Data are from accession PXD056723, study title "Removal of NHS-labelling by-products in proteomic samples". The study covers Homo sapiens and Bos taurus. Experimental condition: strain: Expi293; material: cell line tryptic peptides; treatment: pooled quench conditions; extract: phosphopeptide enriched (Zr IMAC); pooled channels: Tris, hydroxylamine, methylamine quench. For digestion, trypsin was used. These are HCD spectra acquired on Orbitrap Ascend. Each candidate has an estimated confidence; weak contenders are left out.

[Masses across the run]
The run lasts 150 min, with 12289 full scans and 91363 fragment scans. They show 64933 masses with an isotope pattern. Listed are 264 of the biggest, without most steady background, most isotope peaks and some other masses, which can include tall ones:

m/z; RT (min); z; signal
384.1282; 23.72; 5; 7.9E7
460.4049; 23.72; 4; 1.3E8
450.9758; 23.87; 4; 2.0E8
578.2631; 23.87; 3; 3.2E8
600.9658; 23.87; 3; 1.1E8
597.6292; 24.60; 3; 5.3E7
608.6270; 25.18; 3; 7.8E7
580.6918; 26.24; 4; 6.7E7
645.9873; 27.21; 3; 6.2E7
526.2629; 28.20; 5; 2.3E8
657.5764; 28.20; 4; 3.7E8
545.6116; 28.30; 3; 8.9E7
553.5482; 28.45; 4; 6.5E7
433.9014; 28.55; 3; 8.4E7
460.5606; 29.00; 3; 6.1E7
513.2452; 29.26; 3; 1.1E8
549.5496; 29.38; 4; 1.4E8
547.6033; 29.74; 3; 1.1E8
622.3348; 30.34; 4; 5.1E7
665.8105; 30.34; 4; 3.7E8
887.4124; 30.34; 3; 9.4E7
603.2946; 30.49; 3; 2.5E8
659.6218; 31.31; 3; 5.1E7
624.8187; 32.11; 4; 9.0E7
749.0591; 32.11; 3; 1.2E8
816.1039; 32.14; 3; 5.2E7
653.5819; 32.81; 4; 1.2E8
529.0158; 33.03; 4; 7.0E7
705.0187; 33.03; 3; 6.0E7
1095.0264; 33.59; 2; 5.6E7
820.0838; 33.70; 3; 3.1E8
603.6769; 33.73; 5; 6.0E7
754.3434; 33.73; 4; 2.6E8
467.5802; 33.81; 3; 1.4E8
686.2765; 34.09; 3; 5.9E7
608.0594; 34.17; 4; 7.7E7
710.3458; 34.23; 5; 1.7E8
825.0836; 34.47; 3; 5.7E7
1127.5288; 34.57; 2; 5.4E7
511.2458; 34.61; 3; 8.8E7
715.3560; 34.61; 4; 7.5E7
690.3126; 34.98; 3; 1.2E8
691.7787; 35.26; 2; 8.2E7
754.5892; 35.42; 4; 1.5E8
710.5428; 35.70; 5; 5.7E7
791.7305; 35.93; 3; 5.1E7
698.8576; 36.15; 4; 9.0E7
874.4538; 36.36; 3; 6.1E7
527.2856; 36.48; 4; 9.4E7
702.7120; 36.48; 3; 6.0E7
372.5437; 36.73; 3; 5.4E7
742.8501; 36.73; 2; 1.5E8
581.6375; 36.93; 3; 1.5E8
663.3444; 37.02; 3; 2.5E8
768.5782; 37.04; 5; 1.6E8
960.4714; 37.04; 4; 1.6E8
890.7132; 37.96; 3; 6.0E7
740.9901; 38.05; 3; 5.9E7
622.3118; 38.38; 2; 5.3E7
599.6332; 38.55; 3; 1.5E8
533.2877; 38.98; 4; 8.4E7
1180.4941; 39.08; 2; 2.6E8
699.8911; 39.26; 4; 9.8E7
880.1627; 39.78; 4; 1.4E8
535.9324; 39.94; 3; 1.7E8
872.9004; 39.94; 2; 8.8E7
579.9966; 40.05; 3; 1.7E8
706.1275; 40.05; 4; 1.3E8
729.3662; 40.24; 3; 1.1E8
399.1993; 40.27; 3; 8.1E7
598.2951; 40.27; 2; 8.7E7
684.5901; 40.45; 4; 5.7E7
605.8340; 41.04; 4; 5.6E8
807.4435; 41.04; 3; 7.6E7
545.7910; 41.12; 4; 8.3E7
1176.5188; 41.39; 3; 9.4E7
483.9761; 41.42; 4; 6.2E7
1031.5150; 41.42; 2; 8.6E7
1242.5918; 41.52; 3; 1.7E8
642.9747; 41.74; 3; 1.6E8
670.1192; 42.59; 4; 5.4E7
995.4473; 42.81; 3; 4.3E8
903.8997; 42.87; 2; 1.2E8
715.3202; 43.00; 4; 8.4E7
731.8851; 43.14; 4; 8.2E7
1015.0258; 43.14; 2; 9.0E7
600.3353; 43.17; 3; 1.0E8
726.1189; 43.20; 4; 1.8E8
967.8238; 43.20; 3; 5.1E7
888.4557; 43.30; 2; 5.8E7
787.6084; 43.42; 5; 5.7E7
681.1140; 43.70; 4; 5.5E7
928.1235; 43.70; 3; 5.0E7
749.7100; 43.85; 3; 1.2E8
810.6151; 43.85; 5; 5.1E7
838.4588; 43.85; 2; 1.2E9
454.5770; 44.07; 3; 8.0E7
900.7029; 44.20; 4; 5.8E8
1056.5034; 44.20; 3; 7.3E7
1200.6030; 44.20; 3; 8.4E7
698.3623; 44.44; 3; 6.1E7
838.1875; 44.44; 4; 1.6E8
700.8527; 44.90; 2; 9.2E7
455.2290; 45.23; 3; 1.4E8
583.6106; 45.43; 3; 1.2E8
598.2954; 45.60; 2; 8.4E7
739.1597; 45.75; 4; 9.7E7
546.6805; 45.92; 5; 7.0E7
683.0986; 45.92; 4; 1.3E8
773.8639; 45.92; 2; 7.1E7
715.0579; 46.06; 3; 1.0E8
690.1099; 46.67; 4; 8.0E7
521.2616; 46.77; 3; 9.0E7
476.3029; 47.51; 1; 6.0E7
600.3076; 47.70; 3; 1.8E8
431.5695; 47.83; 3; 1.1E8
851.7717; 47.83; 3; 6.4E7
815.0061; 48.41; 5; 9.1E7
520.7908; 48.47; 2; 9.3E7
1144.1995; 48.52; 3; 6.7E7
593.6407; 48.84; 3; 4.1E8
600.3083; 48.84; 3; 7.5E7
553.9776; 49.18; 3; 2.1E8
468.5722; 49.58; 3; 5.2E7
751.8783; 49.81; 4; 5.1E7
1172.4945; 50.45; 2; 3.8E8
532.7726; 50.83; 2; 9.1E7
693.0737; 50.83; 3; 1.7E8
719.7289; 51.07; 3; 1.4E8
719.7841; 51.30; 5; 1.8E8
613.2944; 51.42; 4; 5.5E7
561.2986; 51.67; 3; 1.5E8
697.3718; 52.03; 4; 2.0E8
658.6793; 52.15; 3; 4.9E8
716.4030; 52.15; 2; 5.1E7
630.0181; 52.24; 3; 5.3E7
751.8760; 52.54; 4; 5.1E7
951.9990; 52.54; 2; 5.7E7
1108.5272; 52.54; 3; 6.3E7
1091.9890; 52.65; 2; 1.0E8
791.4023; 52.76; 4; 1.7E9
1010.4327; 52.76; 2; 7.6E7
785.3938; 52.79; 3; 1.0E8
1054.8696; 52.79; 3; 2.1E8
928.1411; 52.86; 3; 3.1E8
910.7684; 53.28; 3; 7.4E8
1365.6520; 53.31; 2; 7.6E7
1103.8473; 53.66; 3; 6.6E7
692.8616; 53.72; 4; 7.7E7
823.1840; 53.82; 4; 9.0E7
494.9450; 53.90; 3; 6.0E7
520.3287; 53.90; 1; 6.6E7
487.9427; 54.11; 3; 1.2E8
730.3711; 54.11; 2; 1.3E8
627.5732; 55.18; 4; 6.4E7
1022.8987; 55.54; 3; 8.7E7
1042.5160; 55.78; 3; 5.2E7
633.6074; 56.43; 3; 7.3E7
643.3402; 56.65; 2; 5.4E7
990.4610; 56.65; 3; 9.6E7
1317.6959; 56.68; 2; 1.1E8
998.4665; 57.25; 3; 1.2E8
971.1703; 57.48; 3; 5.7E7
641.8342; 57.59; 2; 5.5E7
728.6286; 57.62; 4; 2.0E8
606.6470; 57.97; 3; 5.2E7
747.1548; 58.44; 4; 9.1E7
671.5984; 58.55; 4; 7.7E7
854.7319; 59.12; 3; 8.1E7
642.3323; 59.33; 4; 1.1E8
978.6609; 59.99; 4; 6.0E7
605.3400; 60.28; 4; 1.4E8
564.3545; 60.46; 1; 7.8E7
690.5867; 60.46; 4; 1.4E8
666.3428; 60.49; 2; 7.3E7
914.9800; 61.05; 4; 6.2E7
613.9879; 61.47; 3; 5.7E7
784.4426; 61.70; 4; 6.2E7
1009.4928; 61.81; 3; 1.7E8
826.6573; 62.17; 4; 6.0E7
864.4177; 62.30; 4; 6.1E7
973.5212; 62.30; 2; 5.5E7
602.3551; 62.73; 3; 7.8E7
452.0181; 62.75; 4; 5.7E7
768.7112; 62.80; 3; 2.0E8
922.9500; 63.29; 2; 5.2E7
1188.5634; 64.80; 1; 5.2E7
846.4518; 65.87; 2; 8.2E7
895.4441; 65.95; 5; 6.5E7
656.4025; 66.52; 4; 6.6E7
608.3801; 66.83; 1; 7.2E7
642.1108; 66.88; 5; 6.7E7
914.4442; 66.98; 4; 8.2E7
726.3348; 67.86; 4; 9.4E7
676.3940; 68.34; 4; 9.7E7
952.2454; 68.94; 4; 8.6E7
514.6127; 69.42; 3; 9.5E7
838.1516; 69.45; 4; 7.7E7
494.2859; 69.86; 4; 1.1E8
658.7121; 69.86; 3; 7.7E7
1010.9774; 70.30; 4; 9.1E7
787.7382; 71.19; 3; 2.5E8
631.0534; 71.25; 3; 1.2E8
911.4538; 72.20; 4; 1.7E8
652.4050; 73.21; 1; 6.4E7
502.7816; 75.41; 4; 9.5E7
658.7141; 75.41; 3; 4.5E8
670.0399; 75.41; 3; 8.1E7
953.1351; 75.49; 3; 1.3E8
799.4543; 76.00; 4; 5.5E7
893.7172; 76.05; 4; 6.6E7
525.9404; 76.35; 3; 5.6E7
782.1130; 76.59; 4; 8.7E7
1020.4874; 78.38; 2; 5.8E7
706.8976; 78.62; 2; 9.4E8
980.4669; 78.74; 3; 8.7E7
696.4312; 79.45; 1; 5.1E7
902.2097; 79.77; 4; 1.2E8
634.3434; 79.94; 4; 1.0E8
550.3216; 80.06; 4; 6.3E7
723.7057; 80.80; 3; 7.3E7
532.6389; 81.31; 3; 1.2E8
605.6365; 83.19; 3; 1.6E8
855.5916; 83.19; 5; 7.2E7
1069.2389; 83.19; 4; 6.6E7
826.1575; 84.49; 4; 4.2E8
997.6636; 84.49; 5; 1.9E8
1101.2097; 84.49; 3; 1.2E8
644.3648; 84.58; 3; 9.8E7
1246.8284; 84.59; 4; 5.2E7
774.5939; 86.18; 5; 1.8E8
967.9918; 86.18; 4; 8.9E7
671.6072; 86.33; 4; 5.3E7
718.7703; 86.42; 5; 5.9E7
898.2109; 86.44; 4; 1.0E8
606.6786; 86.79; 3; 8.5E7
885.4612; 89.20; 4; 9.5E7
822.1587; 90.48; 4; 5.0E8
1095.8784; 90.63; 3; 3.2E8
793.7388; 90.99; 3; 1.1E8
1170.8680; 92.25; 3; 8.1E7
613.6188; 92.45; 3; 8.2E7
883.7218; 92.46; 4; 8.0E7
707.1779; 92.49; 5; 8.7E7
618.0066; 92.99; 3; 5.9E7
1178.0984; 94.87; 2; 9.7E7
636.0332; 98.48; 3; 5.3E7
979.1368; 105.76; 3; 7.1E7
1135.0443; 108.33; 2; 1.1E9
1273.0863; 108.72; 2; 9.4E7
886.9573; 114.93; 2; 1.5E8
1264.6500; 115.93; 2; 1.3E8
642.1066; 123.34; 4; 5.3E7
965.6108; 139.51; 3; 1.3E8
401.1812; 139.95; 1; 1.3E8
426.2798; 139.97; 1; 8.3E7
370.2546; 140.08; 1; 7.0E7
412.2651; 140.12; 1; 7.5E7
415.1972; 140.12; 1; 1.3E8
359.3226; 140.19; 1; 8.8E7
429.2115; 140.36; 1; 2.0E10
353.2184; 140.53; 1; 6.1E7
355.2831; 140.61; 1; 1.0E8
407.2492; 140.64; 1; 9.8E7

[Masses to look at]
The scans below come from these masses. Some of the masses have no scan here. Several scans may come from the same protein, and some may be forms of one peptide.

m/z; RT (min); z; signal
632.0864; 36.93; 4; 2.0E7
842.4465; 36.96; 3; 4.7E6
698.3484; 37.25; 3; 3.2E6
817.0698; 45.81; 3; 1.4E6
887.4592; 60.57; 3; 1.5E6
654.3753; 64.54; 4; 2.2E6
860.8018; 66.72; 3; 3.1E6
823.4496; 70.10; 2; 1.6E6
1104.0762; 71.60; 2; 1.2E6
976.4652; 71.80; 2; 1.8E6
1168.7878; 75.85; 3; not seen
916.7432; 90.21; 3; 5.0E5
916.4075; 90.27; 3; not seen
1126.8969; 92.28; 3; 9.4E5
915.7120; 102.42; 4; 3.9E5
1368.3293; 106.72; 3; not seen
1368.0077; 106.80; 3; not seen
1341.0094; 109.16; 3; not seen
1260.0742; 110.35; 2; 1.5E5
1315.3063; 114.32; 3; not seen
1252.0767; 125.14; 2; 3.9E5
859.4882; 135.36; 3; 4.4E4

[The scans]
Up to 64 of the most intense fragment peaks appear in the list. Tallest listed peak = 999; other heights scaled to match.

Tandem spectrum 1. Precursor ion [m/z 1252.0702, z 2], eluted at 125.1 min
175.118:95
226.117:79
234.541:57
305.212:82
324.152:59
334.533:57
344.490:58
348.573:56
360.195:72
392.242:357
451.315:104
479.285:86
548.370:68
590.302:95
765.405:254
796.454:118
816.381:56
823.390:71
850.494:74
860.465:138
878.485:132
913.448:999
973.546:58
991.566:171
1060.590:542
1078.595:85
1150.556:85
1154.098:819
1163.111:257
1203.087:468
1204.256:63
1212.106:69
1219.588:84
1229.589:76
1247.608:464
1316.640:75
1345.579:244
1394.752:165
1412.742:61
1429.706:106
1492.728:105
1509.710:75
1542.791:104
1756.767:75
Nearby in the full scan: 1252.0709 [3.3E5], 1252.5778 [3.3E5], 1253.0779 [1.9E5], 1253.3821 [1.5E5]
Matched peaks: y1 = 175.118, y3 = 360.195, y5 = 590.302, y8 = 913.448, y12 = 1345.579, b1 = 392.242, b4 = 765.405, b5 = 878.485, b6 = 991.566, y11-H3PO4 = 1150.556, y12-H3PO4 = 1247.608, b7-H3PO4 = 1060.590, b11-H3PO4 = 1492.728, a5 = 850.494, prec-H3PO4++ = 1203.087, internal PPE = 324.152, cleaved tag = 305.212
Peptide: [TMTpro]-SPFEIIS[Phospho]PPAS[Phospho]PPEMVGQR - 99%

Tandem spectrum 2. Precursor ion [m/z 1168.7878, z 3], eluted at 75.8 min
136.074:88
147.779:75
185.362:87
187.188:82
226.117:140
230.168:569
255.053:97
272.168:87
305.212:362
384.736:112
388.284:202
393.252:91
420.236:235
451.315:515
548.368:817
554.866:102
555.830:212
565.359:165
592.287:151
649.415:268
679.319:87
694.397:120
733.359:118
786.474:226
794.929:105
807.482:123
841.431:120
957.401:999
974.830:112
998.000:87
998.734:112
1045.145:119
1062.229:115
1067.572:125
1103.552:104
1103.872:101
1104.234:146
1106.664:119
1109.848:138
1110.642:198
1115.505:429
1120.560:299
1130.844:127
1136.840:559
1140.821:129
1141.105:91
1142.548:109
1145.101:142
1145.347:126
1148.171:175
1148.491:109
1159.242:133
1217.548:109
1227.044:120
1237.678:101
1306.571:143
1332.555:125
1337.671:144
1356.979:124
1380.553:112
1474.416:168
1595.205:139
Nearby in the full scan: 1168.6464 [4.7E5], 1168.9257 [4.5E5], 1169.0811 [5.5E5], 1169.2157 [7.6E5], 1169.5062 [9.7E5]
Matched peaks: no ion series assigned
Peptide: no reliable match

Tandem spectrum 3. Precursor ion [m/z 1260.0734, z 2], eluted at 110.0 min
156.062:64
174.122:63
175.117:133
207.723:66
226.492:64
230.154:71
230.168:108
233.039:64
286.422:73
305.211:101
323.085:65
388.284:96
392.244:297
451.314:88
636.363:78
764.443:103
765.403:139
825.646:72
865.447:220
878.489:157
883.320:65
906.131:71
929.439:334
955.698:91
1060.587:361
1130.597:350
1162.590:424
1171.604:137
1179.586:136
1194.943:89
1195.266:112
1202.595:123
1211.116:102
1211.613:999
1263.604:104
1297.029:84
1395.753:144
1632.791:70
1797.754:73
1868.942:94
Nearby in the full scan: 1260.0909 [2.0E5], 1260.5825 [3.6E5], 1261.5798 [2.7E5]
Relative to scan 1, this peptide measures about 16.01 Da heavier. Recurring here: that scan's b1, b4, b5 and y1. Moved by the same mass: that scan's y8 to 929.439.
Matched peaks: y1 = 175.117, y8 = 929.439, b1 = 392.244, b3 = 636.363, b4 = 765.403, b5 = 878.489, y8-CH4SO = 865.447, y12-H3PO4 = 1263.604, b7-H3PO4 = 1060.587, cleaved tag = 305.211
Peptide: [TMTpro]-SPFEIIS[Phospho]PPAS[Phospho]PPEM[Oxidation]VGQR - 90%

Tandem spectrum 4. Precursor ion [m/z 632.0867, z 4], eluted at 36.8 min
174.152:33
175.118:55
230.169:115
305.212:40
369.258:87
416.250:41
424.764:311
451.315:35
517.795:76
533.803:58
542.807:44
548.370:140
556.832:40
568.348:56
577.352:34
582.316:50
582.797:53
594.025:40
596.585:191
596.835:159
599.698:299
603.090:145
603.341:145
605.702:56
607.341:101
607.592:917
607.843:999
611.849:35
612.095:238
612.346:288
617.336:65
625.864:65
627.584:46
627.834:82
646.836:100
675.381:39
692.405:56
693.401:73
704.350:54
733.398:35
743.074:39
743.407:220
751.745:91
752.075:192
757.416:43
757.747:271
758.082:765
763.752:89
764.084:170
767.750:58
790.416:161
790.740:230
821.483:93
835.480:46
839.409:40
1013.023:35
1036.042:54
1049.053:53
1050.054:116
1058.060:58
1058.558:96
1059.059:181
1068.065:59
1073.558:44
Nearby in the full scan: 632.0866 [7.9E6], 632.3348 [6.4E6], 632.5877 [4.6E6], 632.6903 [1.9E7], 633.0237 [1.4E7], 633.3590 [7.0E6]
Matched peaks: y1 = 175.118, y5++ = 424.764, y7++ = 517.795, y8++ = 582.316, y9++ = 646.836, y10++ = 704.350, b1++ = 369.258, b5++ = 617.336, b9++ = 839.409, y5-NH3++ = 416.250, b5-H3PO4++ = 568.348, b9-H3PO4++ = 790.416, prec-H3PO4++++ = 607.592, prec-H2O++++ = 627.584, prec-NH3++++ = 627.834, cleaved tag = 305.212, prec-H3PO4++++ 13C = 607.843
Peptide: [TMTpro]-K[TMTpro]LTS[Phospho]DEEGEPSGK[TMTpro]R - 75%; alternatively [TMTpro]-K[TMTpro]LT[Phospho]SDEEGEPSGK[TMTpro]R - 20%

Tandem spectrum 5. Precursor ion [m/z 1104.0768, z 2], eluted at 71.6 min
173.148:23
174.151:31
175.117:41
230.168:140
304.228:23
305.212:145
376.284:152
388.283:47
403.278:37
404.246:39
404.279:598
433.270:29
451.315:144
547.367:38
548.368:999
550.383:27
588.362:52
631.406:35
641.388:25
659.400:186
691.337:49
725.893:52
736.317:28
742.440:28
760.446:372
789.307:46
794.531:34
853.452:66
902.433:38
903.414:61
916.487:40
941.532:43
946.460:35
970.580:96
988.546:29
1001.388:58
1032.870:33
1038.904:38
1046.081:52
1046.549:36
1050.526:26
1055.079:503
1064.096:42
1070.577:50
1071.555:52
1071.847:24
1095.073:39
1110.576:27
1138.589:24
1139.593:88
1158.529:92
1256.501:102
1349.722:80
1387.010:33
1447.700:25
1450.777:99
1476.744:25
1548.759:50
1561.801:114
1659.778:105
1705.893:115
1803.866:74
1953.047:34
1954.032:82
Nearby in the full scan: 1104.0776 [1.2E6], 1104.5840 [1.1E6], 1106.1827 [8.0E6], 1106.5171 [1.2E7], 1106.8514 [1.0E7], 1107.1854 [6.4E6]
Matched peaks: y1 = 451.315, y2 = 548.368, y4 = 760.446, y6 = 970.580, y11 = 1548.759, y14 = 1803.866, y14++ = 902.433, b1 = 404.279, b3 = 588.362, b4 = 659.400, b7 = 941.532, b8 = 1070.577, b11 = 1447.700, b13 = 1659.778, y4-H2O = 742.440, y11-H3PO4 = 1450.777, y11-H3PO4++ = 725.893, y14-H3PO4 = 1705.893, y14-H3PO4++ = 853.452, b4-H2O = 641.388, b9-H3PO4 = 1139.593, b11-H3PO4 = 1349.722, b13-H3PO4 = 1561.801, a1 = 376.284, a4 = 631.406, prec-H3PO4++ = 1055.079, prec-H2O++ = 1095.073, cleaved tag = 305.212
Peptide: [TMTpro]-VPSAPGQES[Phospho]PIPDPK[TMTpro] - 99%

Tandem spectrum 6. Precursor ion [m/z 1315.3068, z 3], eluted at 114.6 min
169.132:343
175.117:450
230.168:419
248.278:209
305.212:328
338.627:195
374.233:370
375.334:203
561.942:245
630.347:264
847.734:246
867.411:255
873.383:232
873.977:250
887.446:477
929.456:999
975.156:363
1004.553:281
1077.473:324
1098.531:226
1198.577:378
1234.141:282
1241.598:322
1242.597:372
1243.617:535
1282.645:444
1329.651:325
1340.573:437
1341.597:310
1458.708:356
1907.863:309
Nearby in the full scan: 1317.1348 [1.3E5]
Matched peaks: no ion series assigned
Peptide: not identified

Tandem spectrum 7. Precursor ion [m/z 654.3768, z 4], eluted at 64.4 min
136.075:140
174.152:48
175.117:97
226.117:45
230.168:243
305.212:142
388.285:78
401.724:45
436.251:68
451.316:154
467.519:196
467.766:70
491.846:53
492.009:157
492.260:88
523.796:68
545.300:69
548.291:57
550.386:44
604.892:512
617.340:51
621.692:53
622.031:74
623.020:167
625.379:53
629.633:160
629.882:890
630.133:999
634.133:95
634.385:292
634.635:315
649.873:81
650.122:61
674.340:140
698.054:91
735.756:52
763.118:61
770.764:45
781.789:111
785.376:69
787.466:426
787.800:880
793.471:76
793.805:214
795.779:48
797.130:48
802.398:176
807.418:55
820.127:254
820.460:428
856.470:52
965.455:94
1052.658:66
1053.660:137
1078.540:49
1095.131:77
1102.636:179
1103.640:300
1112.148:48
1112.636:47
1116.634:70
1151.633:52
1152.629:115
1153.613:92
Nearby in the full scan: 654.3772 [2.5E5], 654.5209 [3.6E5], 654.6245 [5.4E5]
Matched peaks: y1 = 451.316, y2 = 550.386, y3++ = 491.846, y5++ = 604.892, b1 = 436.251, b4 = 807.418, prec-H3PO4++++ = 629.882, prec-H2O++++ = 649.873, prec-NH3++++ = 650.122, cleaved tag = 305.212, prec-H3PO4++++ 13C = 630.133
Peptide: [TMTpro]-MLEEK[TMTpro]S[Phospho]PEK[TMTpro]VK[TMTpro] - 99%

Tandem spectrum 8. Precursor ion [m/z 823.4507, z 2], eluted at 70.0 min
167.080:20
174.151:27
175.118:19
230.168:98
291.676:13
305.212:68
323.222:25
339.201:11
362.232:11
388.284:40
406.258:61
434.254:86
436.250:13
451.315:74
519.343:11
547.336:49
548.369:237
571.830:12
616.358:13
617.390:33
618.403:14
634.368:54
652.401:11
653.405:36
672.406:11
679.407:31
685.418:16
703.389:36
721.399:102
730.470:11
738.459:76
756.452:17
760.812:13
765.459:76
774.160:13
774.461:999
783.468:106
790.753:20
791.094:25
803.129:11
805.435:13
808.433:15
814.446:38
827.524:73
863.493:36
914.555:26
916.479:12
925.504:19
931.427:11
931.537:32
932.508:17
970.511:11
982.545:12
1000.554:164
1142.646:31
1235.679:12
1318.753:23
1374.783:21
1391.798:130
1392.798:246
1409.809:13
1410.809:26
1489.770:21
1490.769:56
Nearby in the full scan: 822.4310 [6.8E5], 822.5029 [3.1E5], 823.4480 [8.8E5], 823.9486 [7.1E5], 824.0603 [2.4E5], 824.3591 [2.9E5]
Matched peaks: y1 = 451.315, y2 = 548.369, y5 = 925.504, b1 = 434.254, b2 = 547.336, b3 = 634.368, b4 = 721.399, b6 = 931.537, y3-H3PO4 = 617.390, y4-H3PO4 = 730.470, y5-H3PO4 = 827.524, y6-H3PO4 = 914.555, b3-H2O = 616.358, b4-H2O = 703.389, b7-H3PO4 = 1000.554, a1 = 406.258, a2 = 519.343, prec-H3PO4++ = 774.461, prec-H2O++ = 814.446, cleaved tag = 305.212
Peptide: [TMTpro]-ELSSPIS[Phospho]PK[TMTpro] - 99%

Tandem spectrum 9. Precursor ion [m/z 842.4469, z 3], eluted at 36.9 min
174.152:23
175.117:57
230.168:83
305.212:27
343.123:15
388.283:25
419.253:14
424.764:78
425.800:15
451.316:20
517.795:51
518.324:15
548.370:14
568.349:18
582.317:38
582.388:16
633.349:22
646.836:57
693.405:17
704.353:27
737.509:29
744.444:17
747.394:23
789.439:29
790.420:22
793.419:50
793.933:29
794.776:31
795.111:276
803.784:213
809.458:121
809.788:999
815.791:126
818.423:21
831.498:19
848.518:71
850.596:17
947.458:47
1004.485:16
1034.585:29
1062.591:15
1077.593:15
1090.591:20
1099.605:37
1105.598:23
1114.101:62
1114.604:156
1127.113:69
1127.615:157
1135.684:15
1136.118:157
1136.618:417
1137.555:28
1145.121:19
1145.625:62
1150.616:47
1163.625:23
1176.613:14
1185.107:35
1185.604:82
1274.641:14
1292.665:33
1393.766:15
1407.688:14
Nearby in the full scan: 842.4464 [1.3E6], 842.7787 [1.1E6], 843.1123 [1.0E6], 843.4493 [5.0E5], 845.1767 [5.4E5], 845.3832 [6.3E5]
Matched peaks: y1 = 175.117, y5 = 848.518, y5++ = 424.764, y7 = 1034.585, y7++ = 517.795, y8 = 1163.625, y8++ = 582.317, y9 = 1292.665, y9++ = 646.836, y10 = 1407.688, y10++ = 704.353, b1 = 737.509, b2 = 850.596, b2++ = 425.800, y5-NH3 = 831.498, y8-H2O = 1145.625, b5-H3PO4 = 1135.684, b5-H3PO4++ = 568.349, b7-H3PO4 = 1393.766, b9-H3PO4++ = 790.420, b13-H3PO4++ = 1127.113, prec-H3PO4+++ = 809.788, cleaved tag = 305.212, b13-H3PO4++ 13C = 1127.615
Peptide: [TMTpro]-K[TMTpro]LTS[Phospho]DEEGEPSGK[TMTpro]R - 75%; alternatively [TMTpro]-K[TMTpro]LT[Phospho]SDEEGEPSGK[TMTpro]R - 25%

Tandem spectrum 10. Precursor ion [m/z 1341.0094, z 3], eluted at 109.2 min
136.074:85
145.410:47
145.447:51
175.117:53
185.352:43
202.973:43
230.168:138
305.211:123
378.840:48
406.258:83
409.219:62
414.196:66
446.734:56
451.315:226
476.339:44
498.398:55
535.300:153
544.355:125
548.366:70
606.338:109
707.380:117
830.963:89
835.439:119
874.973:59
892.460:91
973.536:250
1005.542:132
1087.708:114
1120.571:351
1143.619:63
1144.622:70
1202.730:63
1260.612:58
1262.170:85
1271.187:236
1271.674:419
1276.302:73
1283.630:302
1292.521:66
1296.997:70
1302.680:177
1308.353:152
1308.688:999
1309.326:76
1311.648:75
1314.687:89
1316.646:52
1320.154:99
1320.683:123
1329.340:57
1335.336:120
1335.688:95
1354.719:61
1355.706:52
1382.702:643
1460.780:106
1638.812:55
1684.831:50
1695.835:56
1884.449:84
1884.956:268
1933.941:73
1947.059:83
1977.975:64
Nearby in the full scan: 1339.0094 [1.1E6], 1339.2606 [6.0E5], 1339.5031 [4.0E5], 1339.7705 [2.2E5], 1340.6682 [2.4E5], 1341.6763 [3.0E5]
Matched peaks: y1 = 451.315, y4 = 1087.708, y4++ = 544.355, y5 = 1202.730, y9++ = 830.963, y12++ = 973.536, y19++ = 1320.154, b1 = 406.258, b2 = 535.300, b3 = 606.338, b4 = 707.380, b5 = 835.439, b6 = 892.460, b7 = 1005.542, b8 = 1120.571, b9 = 1283.630, b10 = 1382.702, y16-H3PO4++ = 1143.619, y19-H3PO4++ = 1271.187, y19-NH3++ = 1311.648, b17-H3PO4 = 1977.975, prec-H3PO4+++ = 1308.353, prec-NH3+++ = 1335.336, internal QGLD = 414.196, imm. Y = 136.074, cleaved tag = 305.211
Peptide: [TMTpro]-TEATQGLDYVPSAGTIS[Phospho]PTSSLEEDK[TMTpro]GFK[TMTpro] - 80%; alternatively [TMTpro]-TEATQGLDYVPSAGT[Phospho]ISPTSSLEEDK[TMTpro]GFK[TMTpro] - 10%

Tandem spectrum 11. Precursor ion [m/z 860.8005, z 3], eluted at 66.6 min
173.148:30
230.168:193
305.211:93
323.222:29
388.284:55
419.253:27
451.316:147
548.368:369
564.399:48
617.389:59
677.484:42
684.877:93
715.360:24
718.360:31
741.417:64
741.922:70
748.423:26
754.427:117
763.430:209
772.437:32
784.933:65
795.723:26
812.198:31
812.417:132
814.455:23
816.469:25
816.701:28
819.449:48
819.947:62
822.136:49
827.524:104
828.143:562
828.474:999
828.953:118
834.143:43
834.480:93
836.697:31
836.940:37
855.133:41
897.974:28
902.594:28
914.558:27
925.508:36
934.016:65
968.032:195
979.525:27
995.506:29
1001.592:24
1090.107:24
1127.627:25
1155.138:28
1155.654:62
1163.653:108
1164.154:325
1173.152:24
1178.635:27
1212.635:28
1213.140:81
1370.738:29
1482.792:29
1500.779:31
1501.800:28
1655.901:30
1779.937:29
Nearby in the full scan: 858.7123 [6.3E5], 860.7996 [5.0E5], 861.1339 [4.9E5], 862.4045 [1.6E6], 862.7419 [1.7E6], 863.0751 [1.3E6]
Relative to scan 8, this peptide measures about 934.49 Da heavier. Shared peaks include scan 8's y1, y2 and y5. Moved by the same mass: that scan's b4 to 1655.901 (b10 here).
Matched peaks: y1 = 451.316, y2 = 548.368, y3 = 715.360, y5 = 925.508, y8 = 1212.635, b1 = 419.253, b7++ = 684.877, b8++ = 741.417, b9++ = 784.933, b10 = 1655.901, y3-H3PO4 = 617.389, y5-H3PO4 = 827.524, y6-H3PO4 = 914.558, y6-NH3 = 995.506, y7-H3PO4 = 1001.592, b10-H2O++ = 819.449, b10-NH3++ = 819.947, b13-H3PO4++ = 968.032, prec-H3PO4+++ = 828.143, prec-NH3+++ = 855.133, cleaved tag = 305.211, b8++ 13C = 741.922, prec-H3PO4+++ 13C = 828.474
Peptide: [TMTpro]-NTSAEK[TMTpro]ELSSPIS[Phospho]PK[TMTpro] - 99%

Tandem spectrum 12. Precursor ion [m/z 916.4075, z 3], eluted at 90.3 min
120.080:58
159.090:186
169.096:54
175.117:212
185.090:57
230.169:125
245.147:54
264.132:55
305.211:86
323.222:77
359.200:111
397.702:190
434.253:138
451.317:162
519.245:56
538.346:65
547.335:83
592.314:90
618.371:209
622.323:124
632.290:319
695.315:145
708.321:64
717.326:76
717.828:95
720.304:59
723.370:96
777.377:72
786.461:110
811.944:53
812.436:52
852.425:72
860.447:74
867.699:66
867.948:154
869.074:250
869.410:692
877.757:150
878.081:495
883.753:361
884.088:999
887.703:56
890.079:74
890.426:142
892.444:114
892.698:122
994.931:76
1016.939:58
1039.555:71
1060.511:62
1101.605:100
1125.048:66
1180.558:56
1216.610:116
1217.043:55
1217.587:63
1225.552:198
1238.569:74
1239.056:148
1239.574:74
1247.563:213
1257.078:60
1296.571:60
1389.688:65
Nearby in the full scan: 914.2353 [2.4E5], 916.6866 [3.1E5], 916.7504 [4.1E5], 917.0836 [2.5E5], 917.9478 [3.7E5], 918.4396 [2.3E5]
Matched peaks: y1 = 175.117, y5++ = 397.702, y7++ = 519.245, y9++ = 632.290, b1 = 434.253, b2 = 547.335, b3 = 618.371, b5 = 786.461, b8 = 1216.610, y5-NH3 = 777.377, y11-H3PO4++ = 717.326, prec-H3PO4+++ = 883.753, imm. W = 159.090, cleaved tag = 305.211, y11-H3PO4++ 13C = 717.828, prec-H3PO4+++ 13C = 884.088
Peptide: [TMTpro]-ELAPAWEDTS[Phospho]PEQDNRYWR - 90%; alternatively [TMTpro]-ELAPAWEDT[Phospho]SPEQDNRYWR - 10%

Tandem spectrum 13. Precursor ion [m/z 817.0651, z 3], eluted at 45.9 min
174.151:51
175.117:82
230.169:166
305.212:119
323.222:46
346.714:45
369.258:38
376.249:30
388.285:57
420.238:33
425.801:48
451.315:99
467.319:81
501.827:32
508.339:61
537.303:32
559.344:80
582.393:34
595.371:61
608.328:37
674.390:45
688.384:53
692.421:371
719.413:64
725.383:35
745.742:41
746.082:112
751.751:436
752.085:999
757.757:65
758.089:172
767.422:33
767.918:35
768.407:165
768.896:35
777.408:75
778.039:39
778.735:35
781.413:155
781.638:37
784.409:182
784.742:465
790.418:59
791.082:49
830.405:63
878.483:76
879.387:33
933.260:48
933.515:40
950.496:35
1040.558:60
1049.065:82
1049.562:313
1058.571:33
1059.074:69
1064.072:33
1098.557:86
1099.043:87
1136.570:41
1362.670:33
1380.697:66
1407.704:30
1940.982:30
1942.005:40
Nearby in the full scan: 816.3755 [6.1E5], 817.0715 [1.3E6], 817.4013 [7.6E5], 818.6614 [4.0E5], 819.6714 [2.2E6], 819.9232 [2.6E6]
Matched peaks: y1 = 451.315, y2 = 508.339, y3 = 595.371, y4 = 692.421, y4++ = 346.714, y6 = 878.483, y8 = 1136.570, b1++ = 369.258, b2++ = 425.801, b9++ = 879.387, b3-H3PO4++ = 467.319, b5-H3PO4++ = 608.328, b9-H3PO4++ = 830.405, prec-H3PO4+++ = 784.409, cleaved tag = 305.212, prec-H3PO4+++ 13C = 784.742
Peptide: [TMTpro]-K[TMTpro]LT[Phospho]S[Phospho]DEEGEPSGK[TMTpro] - 99%

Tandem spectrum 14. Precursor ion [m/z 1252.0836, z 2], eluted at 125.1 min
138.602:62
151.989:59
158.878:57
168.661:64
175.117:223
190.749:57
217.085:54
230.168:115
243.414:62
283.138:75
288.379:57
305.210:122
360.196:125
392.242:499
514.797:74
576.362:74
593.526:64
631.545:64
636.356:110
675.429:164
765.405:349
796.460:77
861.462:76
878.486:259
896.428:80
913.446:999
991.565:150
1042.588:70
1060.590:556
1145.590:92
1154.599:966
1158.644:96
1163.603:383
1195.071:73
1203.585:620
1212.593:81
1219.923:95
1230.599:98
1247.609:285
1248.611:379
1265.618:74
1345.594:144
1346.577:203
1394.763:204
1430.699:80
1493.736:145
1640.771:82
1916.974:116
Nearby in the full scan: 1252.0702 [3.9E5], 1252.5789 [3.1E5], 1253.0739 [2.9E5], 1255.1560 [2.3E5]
Same precursor as scan 1 and at about the same time. Shared peaks include that scan's b1, b4, b5, b6, y1, y3, y8 and y12.
Matched peaks: y1 = 175.117, y3 = 360.196, y8 = 913.446, y12 = 1345.594, b1 = 392.242, b3 = 636.356, b4 = 765.405, b5 = 878.486, b6 = 991.565, y8-NH3 = 896.428, y12-H3PO4 = 1247.609, y15-H3PO4 = 1640.771, b7-H3PO4 = 1060.590, cleaved tag = 305.210, y12-H3PO4 13C = 1248.611
Peptide: [TMTpro]-SPFEIIS[Phospho]PPAS[Phospho]PPEMVGQR - 99%

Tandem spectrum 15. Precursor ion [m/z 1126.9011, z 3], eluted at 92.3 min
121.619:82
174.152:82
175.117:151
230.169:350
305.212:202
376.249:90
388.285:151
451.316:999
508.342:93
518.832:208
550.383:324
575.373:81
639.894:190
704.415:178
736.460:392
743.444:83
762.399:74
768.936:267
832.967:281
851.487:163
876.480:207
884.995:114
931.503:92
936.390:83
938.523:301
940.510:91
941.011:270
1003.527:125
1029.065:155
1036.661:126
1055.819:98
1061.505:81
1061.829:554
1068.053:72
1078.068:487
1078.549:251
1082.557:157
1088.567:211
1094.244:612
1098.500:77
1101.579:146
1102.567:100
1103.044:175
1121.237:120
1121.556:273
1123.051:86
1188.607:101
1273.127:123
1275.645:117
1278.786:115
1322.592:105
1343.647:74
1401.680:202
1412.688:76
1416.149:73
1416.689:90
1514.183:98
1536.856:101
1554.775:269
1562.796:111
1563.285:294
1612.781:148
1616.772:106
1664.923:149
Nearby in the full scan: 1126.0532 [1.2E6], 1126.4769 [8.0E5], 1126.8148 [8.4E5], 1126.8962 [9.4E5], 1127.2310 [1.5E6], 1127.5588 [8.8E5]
Matched peaks: y1 = 451.316, y2 = 550.383, y3 = 736.460, y4 = 851.487, y5 = 938.523, y6 = 1101.579, y7 = 1188.607, y8 = 1275.645, b4 = 1036.661, b4++ = 518.832, b5++ = 575.373, b6 = 1278.786, b6++ = 639.894, b7++ = 704.415, b8 = 1536.856, b8++ = 768.936, b9 = 1664.923, b9++ = 832.967, b10++ = 876.480, b11++ = 940.510, y10-H3PO4 = 1401.680, y12-H3PO4 = 1616.772, b11-H2O++ = 931.503, b13-H3PO4++ = 1003.527, b18-H3PO4++ = 1273.127, prec-H3PO4+++ = 1094.244, cleaved tag = 305.212
Peptide: [TMTpro]-K[TMTpro]VAELEEEQSQGS[Phospho]SSYSDWVK[TMTpro] - 98%

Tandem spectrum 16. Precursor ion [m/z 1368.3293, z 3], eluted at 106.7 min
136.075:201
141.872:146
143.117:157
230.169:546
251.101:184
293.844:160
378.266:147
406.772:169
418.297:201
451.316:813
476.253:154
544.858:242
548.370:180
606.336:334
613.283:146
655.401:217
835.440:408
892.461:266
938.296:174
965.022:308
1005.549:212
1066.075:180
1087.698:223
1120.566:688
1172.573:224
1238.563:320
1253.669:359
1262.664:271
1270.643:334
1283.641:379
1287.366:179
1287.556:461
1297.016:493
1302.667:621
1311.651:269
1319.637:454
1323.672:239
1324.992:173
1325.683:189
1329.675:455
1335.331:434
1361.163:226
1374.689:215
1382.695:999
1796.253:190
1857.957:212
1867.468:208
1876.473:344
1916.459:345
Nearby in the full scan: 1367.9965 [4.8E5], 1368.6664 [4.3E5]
Matched peaks: y1 = 451.316, y3 = 655.401, y4 = 1087.698, b3 = 606.336, b5 = 835.440, b6 = 892.461, b7 = 1005.549, b8 = 1120.566, b9 = 1283.641, b10 = 1382.695, a1 = 378.266, imm. Y = 136.075
Peptide: [TMTpro]-TEATQGLDYVPSAGTIS[Phospho]PTS[Phospho]SLEEDK[TMTpro]GFK[TMTpro] isolated at M+2 - 15%; alternatively [TMTpro]-TEATQGLDYVPS[Phospho]AGTIS[Phospho]PTSSLEEDK[TMTpro]GFK[TMTpro] isolated at M+2 - 15%; alternatively [TMTpro]-TEATQGLDYVPSAGTIS[Phospho]PTSS[Phospho]LEEDK[TMTpro]GFK[TMTpro] isolated at M+2 - 15%; alternatively [TMTpro]-TEATQGLDYVPSAGTIS[Phospho]PT[Phospho]SSLEEDK[TMTpro]GFK[TMTpro] isolated at M+2 - 5%

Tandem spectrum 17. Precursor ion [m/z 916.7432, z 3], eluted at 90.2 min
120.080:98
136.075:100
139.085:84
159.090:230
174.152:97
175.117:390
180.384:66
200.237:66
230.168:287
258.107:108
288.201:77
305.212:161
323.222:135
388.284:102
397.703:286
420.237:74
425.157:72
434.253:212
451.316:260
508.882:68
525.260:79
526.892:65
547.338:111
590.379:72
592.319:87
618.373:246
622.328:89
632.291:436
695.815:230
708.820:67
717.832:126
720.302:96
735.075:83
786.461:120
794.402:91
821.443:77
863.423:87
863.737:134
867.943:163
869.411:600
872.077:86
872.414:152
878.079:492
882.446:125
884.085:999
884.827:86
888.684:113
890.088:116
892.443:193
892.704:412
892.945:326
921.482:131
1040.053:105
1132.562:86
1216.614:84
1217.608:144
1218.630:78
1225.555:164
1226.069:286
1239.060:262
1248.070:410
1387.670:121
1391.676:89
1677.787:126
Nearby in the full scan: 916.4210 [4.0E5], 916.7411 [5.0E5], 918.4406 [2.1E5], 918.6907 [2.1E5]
Matched peaks: y1 = 175.117, y5 = 794.402, y5++ = 397.703, y9++ = 632.291, b1 = 434.253, b2 = 547.338, b3 = 618.373, b5 = 786.461, b8 = 1216.614, a3 = 590.379, imm. Y = 136.075, imm. W = 159.090, cleaved tag = 305.212, b8 13C = 1217.608
Peptide: [TMTpro]-ELAPAWEDTS[Phospho]PEQDNRYWR isolated at M+1 - 80%; alternatively [TMTpro]-ELAPAWEDT[Phospho]SPEQDNRYWR isolated at M+1 - 5%

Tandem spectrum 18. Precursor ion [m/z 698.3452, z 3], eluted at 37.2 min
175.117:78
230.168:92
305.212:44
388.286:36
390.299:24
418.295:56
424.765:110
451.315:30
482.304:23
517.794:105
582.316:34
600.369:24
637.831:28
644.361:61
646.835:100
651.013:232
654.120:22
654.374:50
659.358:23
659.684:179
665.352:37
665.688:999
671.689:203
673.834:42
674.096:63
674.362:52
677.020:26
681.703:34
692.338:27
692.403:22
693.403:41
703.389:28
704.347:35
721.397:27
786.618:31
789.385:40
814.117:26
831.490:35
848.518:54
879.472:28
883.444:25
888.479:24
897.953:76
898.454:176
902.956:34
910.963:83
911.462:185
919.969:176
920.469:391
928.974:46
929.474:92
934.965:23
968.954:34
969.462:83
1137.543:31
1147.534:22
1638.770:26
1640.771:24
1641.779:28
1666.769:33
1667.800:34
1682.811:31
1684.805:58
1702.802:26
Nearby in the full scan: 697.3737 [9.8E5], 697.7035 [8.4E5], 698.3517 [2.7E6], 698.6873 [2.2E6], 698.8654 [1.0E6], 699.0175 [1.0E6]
Matched peaks: y1 = 175.117, y5 = 848.518, y5++ = 424.765, y7++ = 517.794, y8++ = 582.316, y9++ = 646.835, y10++ = 704.347, b1 = 418.295, y5-NH3 = 831.490, y9-H2O++ = 637.831, y12-H3PO4++ = 789.385, b4-H3PO4 = 703.389, b8-H3PO4 = 1147.534, b12-H3PO4++ = 910.963, a1 = 390.299, prec-H3PO4+++ = 665.688, prec-H2O+++ = 692.338, cleaved tag = 305.212
Peptide: [TMTpro]-LTS[Phospho]DEEGEPSGK[TMTpro]R - 75%; alternatively [TMTpro]-LT[Phospho]SDEEGEPSGK[TMTpro]R - 25%

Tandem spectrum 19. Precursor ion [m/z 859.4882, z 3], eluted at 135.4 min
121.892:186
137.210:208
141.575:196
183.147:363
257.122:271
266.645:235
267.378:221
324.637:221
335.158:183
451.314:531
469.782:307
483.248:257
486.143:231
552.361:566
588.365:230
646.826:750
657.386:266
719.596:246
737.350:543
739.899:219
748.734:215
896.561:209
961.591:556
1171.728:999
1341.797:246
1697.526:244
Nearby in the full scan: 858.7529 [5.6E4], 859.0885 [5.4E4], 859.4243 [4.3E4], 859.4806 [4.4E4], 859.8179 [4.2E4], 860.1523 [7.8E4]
Matched peaks: y1 = 451.314, y2 = 552.361, y6 = 961.591, y8 = 1171.728, b3 = 588.365, b4-H3PO4 = 657.386, b4-H2O = 737.350, internal AQG = 257.122
Peptide: [TMTpro]-SPVS[Phospho]PLAAQGIPLPAQLTK[TMTpro] - 55%; alternatively [TMTpro]-S[Phospho]PVSPLAAQGIPLPAQLTK[TMTpro] - 35%

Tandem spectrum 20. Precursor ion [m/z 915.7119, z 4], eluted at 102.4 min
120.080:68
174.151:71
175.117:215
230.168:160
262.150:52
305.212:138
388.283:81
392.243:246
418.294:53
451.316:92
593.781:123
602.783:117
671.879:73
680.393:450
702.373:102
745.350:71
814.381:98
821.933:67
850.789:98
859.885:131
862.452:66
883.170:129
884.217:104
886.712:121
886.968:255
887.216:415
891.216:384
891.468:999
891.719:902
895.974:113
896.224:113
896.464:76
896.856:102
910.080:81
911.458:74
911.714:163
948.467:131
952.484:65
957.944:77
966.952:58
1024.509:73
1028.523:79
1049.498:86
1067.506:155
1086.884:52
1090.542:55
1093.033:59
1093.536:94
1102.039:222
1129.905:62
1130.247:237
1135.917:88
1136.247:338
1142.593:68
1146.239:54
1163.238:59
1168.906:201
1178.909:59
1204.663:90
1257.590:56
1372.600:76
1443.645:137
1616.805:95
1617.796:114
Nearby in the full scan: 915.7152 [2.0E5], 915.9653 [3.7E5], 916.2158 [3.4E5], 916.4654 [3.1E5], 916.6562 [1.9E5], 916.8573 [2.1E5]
Matched peaks: y1 = 175.117, y6 = 702.373, y9++ = 680.393, b1 = 392.243, b6 = 948.467, b9++ = 821.933, y9-NH3++ = 671.879, b14-H3PO4++ = 1102.039, prec-H3PO4++++ = 891.216, prec-NH3++++ = 911.458, imm. F = 120.080, cleaved tag = 305.212, prec-H3PO4++++ 13C = 891.468, prec-H3PO4++++ 13C2 = 891.719, prec-NH3++++ 13C = 911.714
Peptide: [TMTpro]-SPWASDFK[TMTpro]DFQESS[Phospho]PQK[TMTpro]GLEVER - 70%; alternatively [TMTpro]-SPWASDFK[TMTpro]DFQES[Phospho]SPQK[TMTpro]GLEVER - 20%

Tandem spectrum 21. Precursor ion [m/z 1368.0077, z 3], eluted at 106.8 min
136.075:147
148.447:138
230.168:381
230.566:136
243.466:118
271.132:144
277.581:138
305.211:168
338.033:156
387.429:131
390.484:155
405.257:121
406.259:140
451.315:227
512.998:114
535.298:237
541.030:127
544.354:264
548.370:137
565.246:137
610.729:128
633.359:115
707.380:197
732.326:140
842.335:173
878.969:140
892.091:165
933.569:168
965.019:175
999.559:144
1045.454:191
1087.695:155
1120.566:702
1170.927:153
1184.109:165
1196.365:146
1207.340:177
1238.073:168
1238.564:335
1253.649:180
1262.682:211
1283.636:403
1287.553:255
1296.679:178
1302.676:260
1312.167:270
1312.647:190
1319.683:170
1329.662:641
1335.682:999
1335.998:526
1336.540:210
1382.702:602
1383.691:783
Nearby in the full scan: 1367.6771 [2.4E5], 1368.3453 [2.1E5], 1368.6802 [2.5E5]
Matched peaks: y1 = 451.315, y4 = 1087.695, y4++ = 544.354, b1 = 406.259, b2 = 535.298, b4 = 707.380, b8 = 1120.566, b9 = 1283.636, b10 = 1382.702, y12-NH3++ = 965.019, y16-NH3++ = 1184.109, imm. Y = 136.075, cleaved tag = 305.211
Peptide: [TMTpro]-TEATQGLDYVPS[Phospho]AGTIS[Phospho]PTSSLEEDK[TMTpro]GFK[TMTpro] isolated at M+1 - 15%; alternatively [TMTpro]-TEATQGLDYVPSAGTIS[Phospho]PTS[Phospho]SLEEDK[TMTpro]GFK[TMTpro] isolated at M+1 - 15%; alternatively [TMTpro]-TEATQGLDYVPSAGTIS[Phospho]PTSS[Phospho]LEEDK[TMTpro]GFK[TMTpro] isolated at M+1 - 15%; alternatively [TMTpro]-TEATQGLDYVPSAGT[Phospho]IS[Phospho]PTSSLEEDK[TMTpro]GFK[TMTpro] isolated at M+1 - 5%

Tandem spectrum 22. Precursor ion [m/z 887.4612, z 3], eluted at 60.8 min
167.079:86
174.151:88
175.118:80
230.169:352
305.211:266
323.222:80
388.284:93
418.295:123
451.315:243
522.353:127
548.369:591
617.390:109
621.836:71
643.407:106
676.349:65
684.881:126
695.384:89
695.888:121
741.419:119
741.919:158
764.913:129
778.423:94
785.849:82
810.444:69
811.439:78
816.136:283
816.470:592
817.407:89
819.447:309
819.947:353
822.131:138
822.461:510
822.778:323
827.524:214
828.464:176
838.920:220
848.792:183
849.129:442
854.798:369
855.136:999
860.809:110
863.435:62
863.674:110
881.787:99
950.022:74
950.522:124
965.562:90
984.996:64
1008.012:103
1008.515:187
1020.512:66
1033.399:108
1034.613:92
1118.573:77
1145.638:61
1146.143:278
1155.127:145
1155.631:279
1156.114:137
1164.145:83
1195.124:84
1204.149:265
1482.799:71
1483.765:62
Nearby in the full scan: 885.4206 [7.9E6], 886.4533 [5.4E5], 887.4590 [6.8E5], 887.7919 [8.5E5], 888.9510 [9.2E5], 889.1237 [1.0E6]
Relative to scan 11, this peptide measures about 79.98 Da heavier. Recurring here: scan 11's b7++, b8++, y1 and y2.
Matched peaks: y1 = 451.315, y2 = 548.369, y4 = 828.464, b7++ = 684.881, b8++ = 741.419, y3-H3PO4 = 617.390, y4-H2O = 810.444, y5-H3PO4 = 827.524, b10-H3PO4++ = 819.447, b13-H3PO4++ = 1008.012, prec-H3PO4+++ = 854.798, prec-NH3+++ = 881.787, cleaved tag = 305.211, b8++ 13C = 741.919, b10-H3PO4++ 13C = 819.947, prec-H3PO4+++ 13C = 855.136, b13-H3PO4++ 13C = 1008.515
Peptide: [TMTpro]-NTSAEK[TMTpro]ELSS[Phospho]PIS[Phospho]PK[TMTpro] - 80%; alternatively [TMTpro]-NTSAEK[TMTpro]ELS[Phospho]SPIS[Phospho]PK[TMTpro] - 15%

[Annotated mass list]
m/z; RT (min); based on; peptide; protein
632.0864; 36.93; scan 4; [TMTpro]-K[TMTpro]LTS[Phospho]DEEGEPSGK[TMTpro]R (site uncertain); LEO1
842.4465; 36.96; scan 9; [TMTpro]-K[TMTpro]LTS[Phospho]DEEGEPSGK[TMTpro]R (site uncertain); LEO1
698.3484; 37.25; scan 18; [TMTpro]-LTS[Phospho]DEEGEPSGK[TMTpro]R (site uncertain); LEO1
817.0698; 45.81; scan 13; [TMTpro]-K[TMTpro]LT[Phospho]S[Phospho]DEEGEPSGK[TMTpro]; LEO1
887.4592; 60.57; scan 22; [TMTpro]-NTSAEK[TMTpro]ELSS[Phospho]PIS[Phospho]PK[TMTpro] (site uncertain); MAP1A
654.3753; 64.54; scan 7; [TMTpro]-MLEEK[TMTpro]S[Phospho]PEK[TMTpro]VK[TMTpro]; MAP1A
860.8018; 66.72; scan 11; [TMTpro]-NTSAEK[TMTpro]ELSSPIS[Phospho]PK[TMTpro]; MAP1A
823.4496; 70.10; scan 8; [TMTpro]-ELSSPIS[Phospho]PK[TMTpro]; MAP1A
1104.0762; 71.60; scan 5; [TMTpro]-VPSAPGQES[Phospho]PIPDPK[TMTpro]; MAP1A
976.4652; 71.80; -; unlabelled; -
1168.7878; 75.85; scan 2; unlabelled; -
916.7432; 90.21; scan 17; [TMTpro]-ELAPAWEDTS[Phospho]PEQDNRYWR isolated at M+1 (site uncertain); MAP1A
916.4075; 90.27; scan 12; [TMTpro]-ELAPAWEDTS[Phospho]PEQDNRYWR (site uncertain); MAP1A
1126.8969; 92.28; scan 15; [TMTpro]-K[TMTpro]VAELEEEQSQGS[Phospho]SSYSDWVK[TMTpro]; MAP1A
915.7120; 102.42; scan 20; [TMTpro]-SPWASDFK[TMTpro]DFQESS[Phospho]PQK[TMTpro]GLEVER (site uncertain); MAP1A
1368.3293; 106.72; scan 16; [TMTpro]-TEATQGLDYVPSAGTIS[Phospho]PTS[Phospho]SLEEDK[TMTpro]GFK[TMTpro] isolated at M+2 (only a guess); MAP1A, if the peptide is right
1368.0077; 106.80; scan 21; [TMTpro]-TEATQGLDYVPS[Phospho]AGTIS[Phospho]PTSSLEEDK[TMTpro]GFK[TMTpro] isolated at M+1 (only a guess); MAP1A, if the peptide is right
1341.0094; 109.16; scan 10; [TMTpro]-TEATQGLDYVPSAGTIS[Phospho]PTSSLEEDK[TMTpro]GFK[TMTpro] (site uncertain); MAP1A
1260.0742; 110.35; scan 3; [TMTpro]-SPFEIIS[Phospho]PPAS[Phospho]PPEM[Oxidation]VGQR; MAP1A
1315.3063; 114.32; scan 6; unlabelled; -
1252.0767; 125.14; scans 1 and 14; [TMTpro]-SPFEIIS[Phospho]PPAS[Phospho]PPEMVGQR; MAP1A
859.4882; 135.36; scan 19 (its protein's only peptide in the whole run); [TMTpro]-SPVS[Phospho]PLAAQGIPLPAQLTK[TMTpro] (site uncertain); KCTD15 (rests on one peptide)

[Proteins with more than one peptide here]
- Scans 1, 3, 5, 7, 8, 10, 11, 12, 14, 15, 17, 20 and 22: 9 peptides of Microtubule-associated protein 1A (MAP1A, P78559). These scans cover residues 105-125, 880-908, 1595-1605, 1666-1684, 1749-1771, 1791-1824 and 2010-2024 of its 2803 residues. Scans 16 and 21 may belong here too.
- Scans 4, 9, 13 and 18: 3 peptides of RNA polymerase-associated protein LEO1 (LEO1, Q8WVC0). These scans cover residues 627-640 of its 666 residues.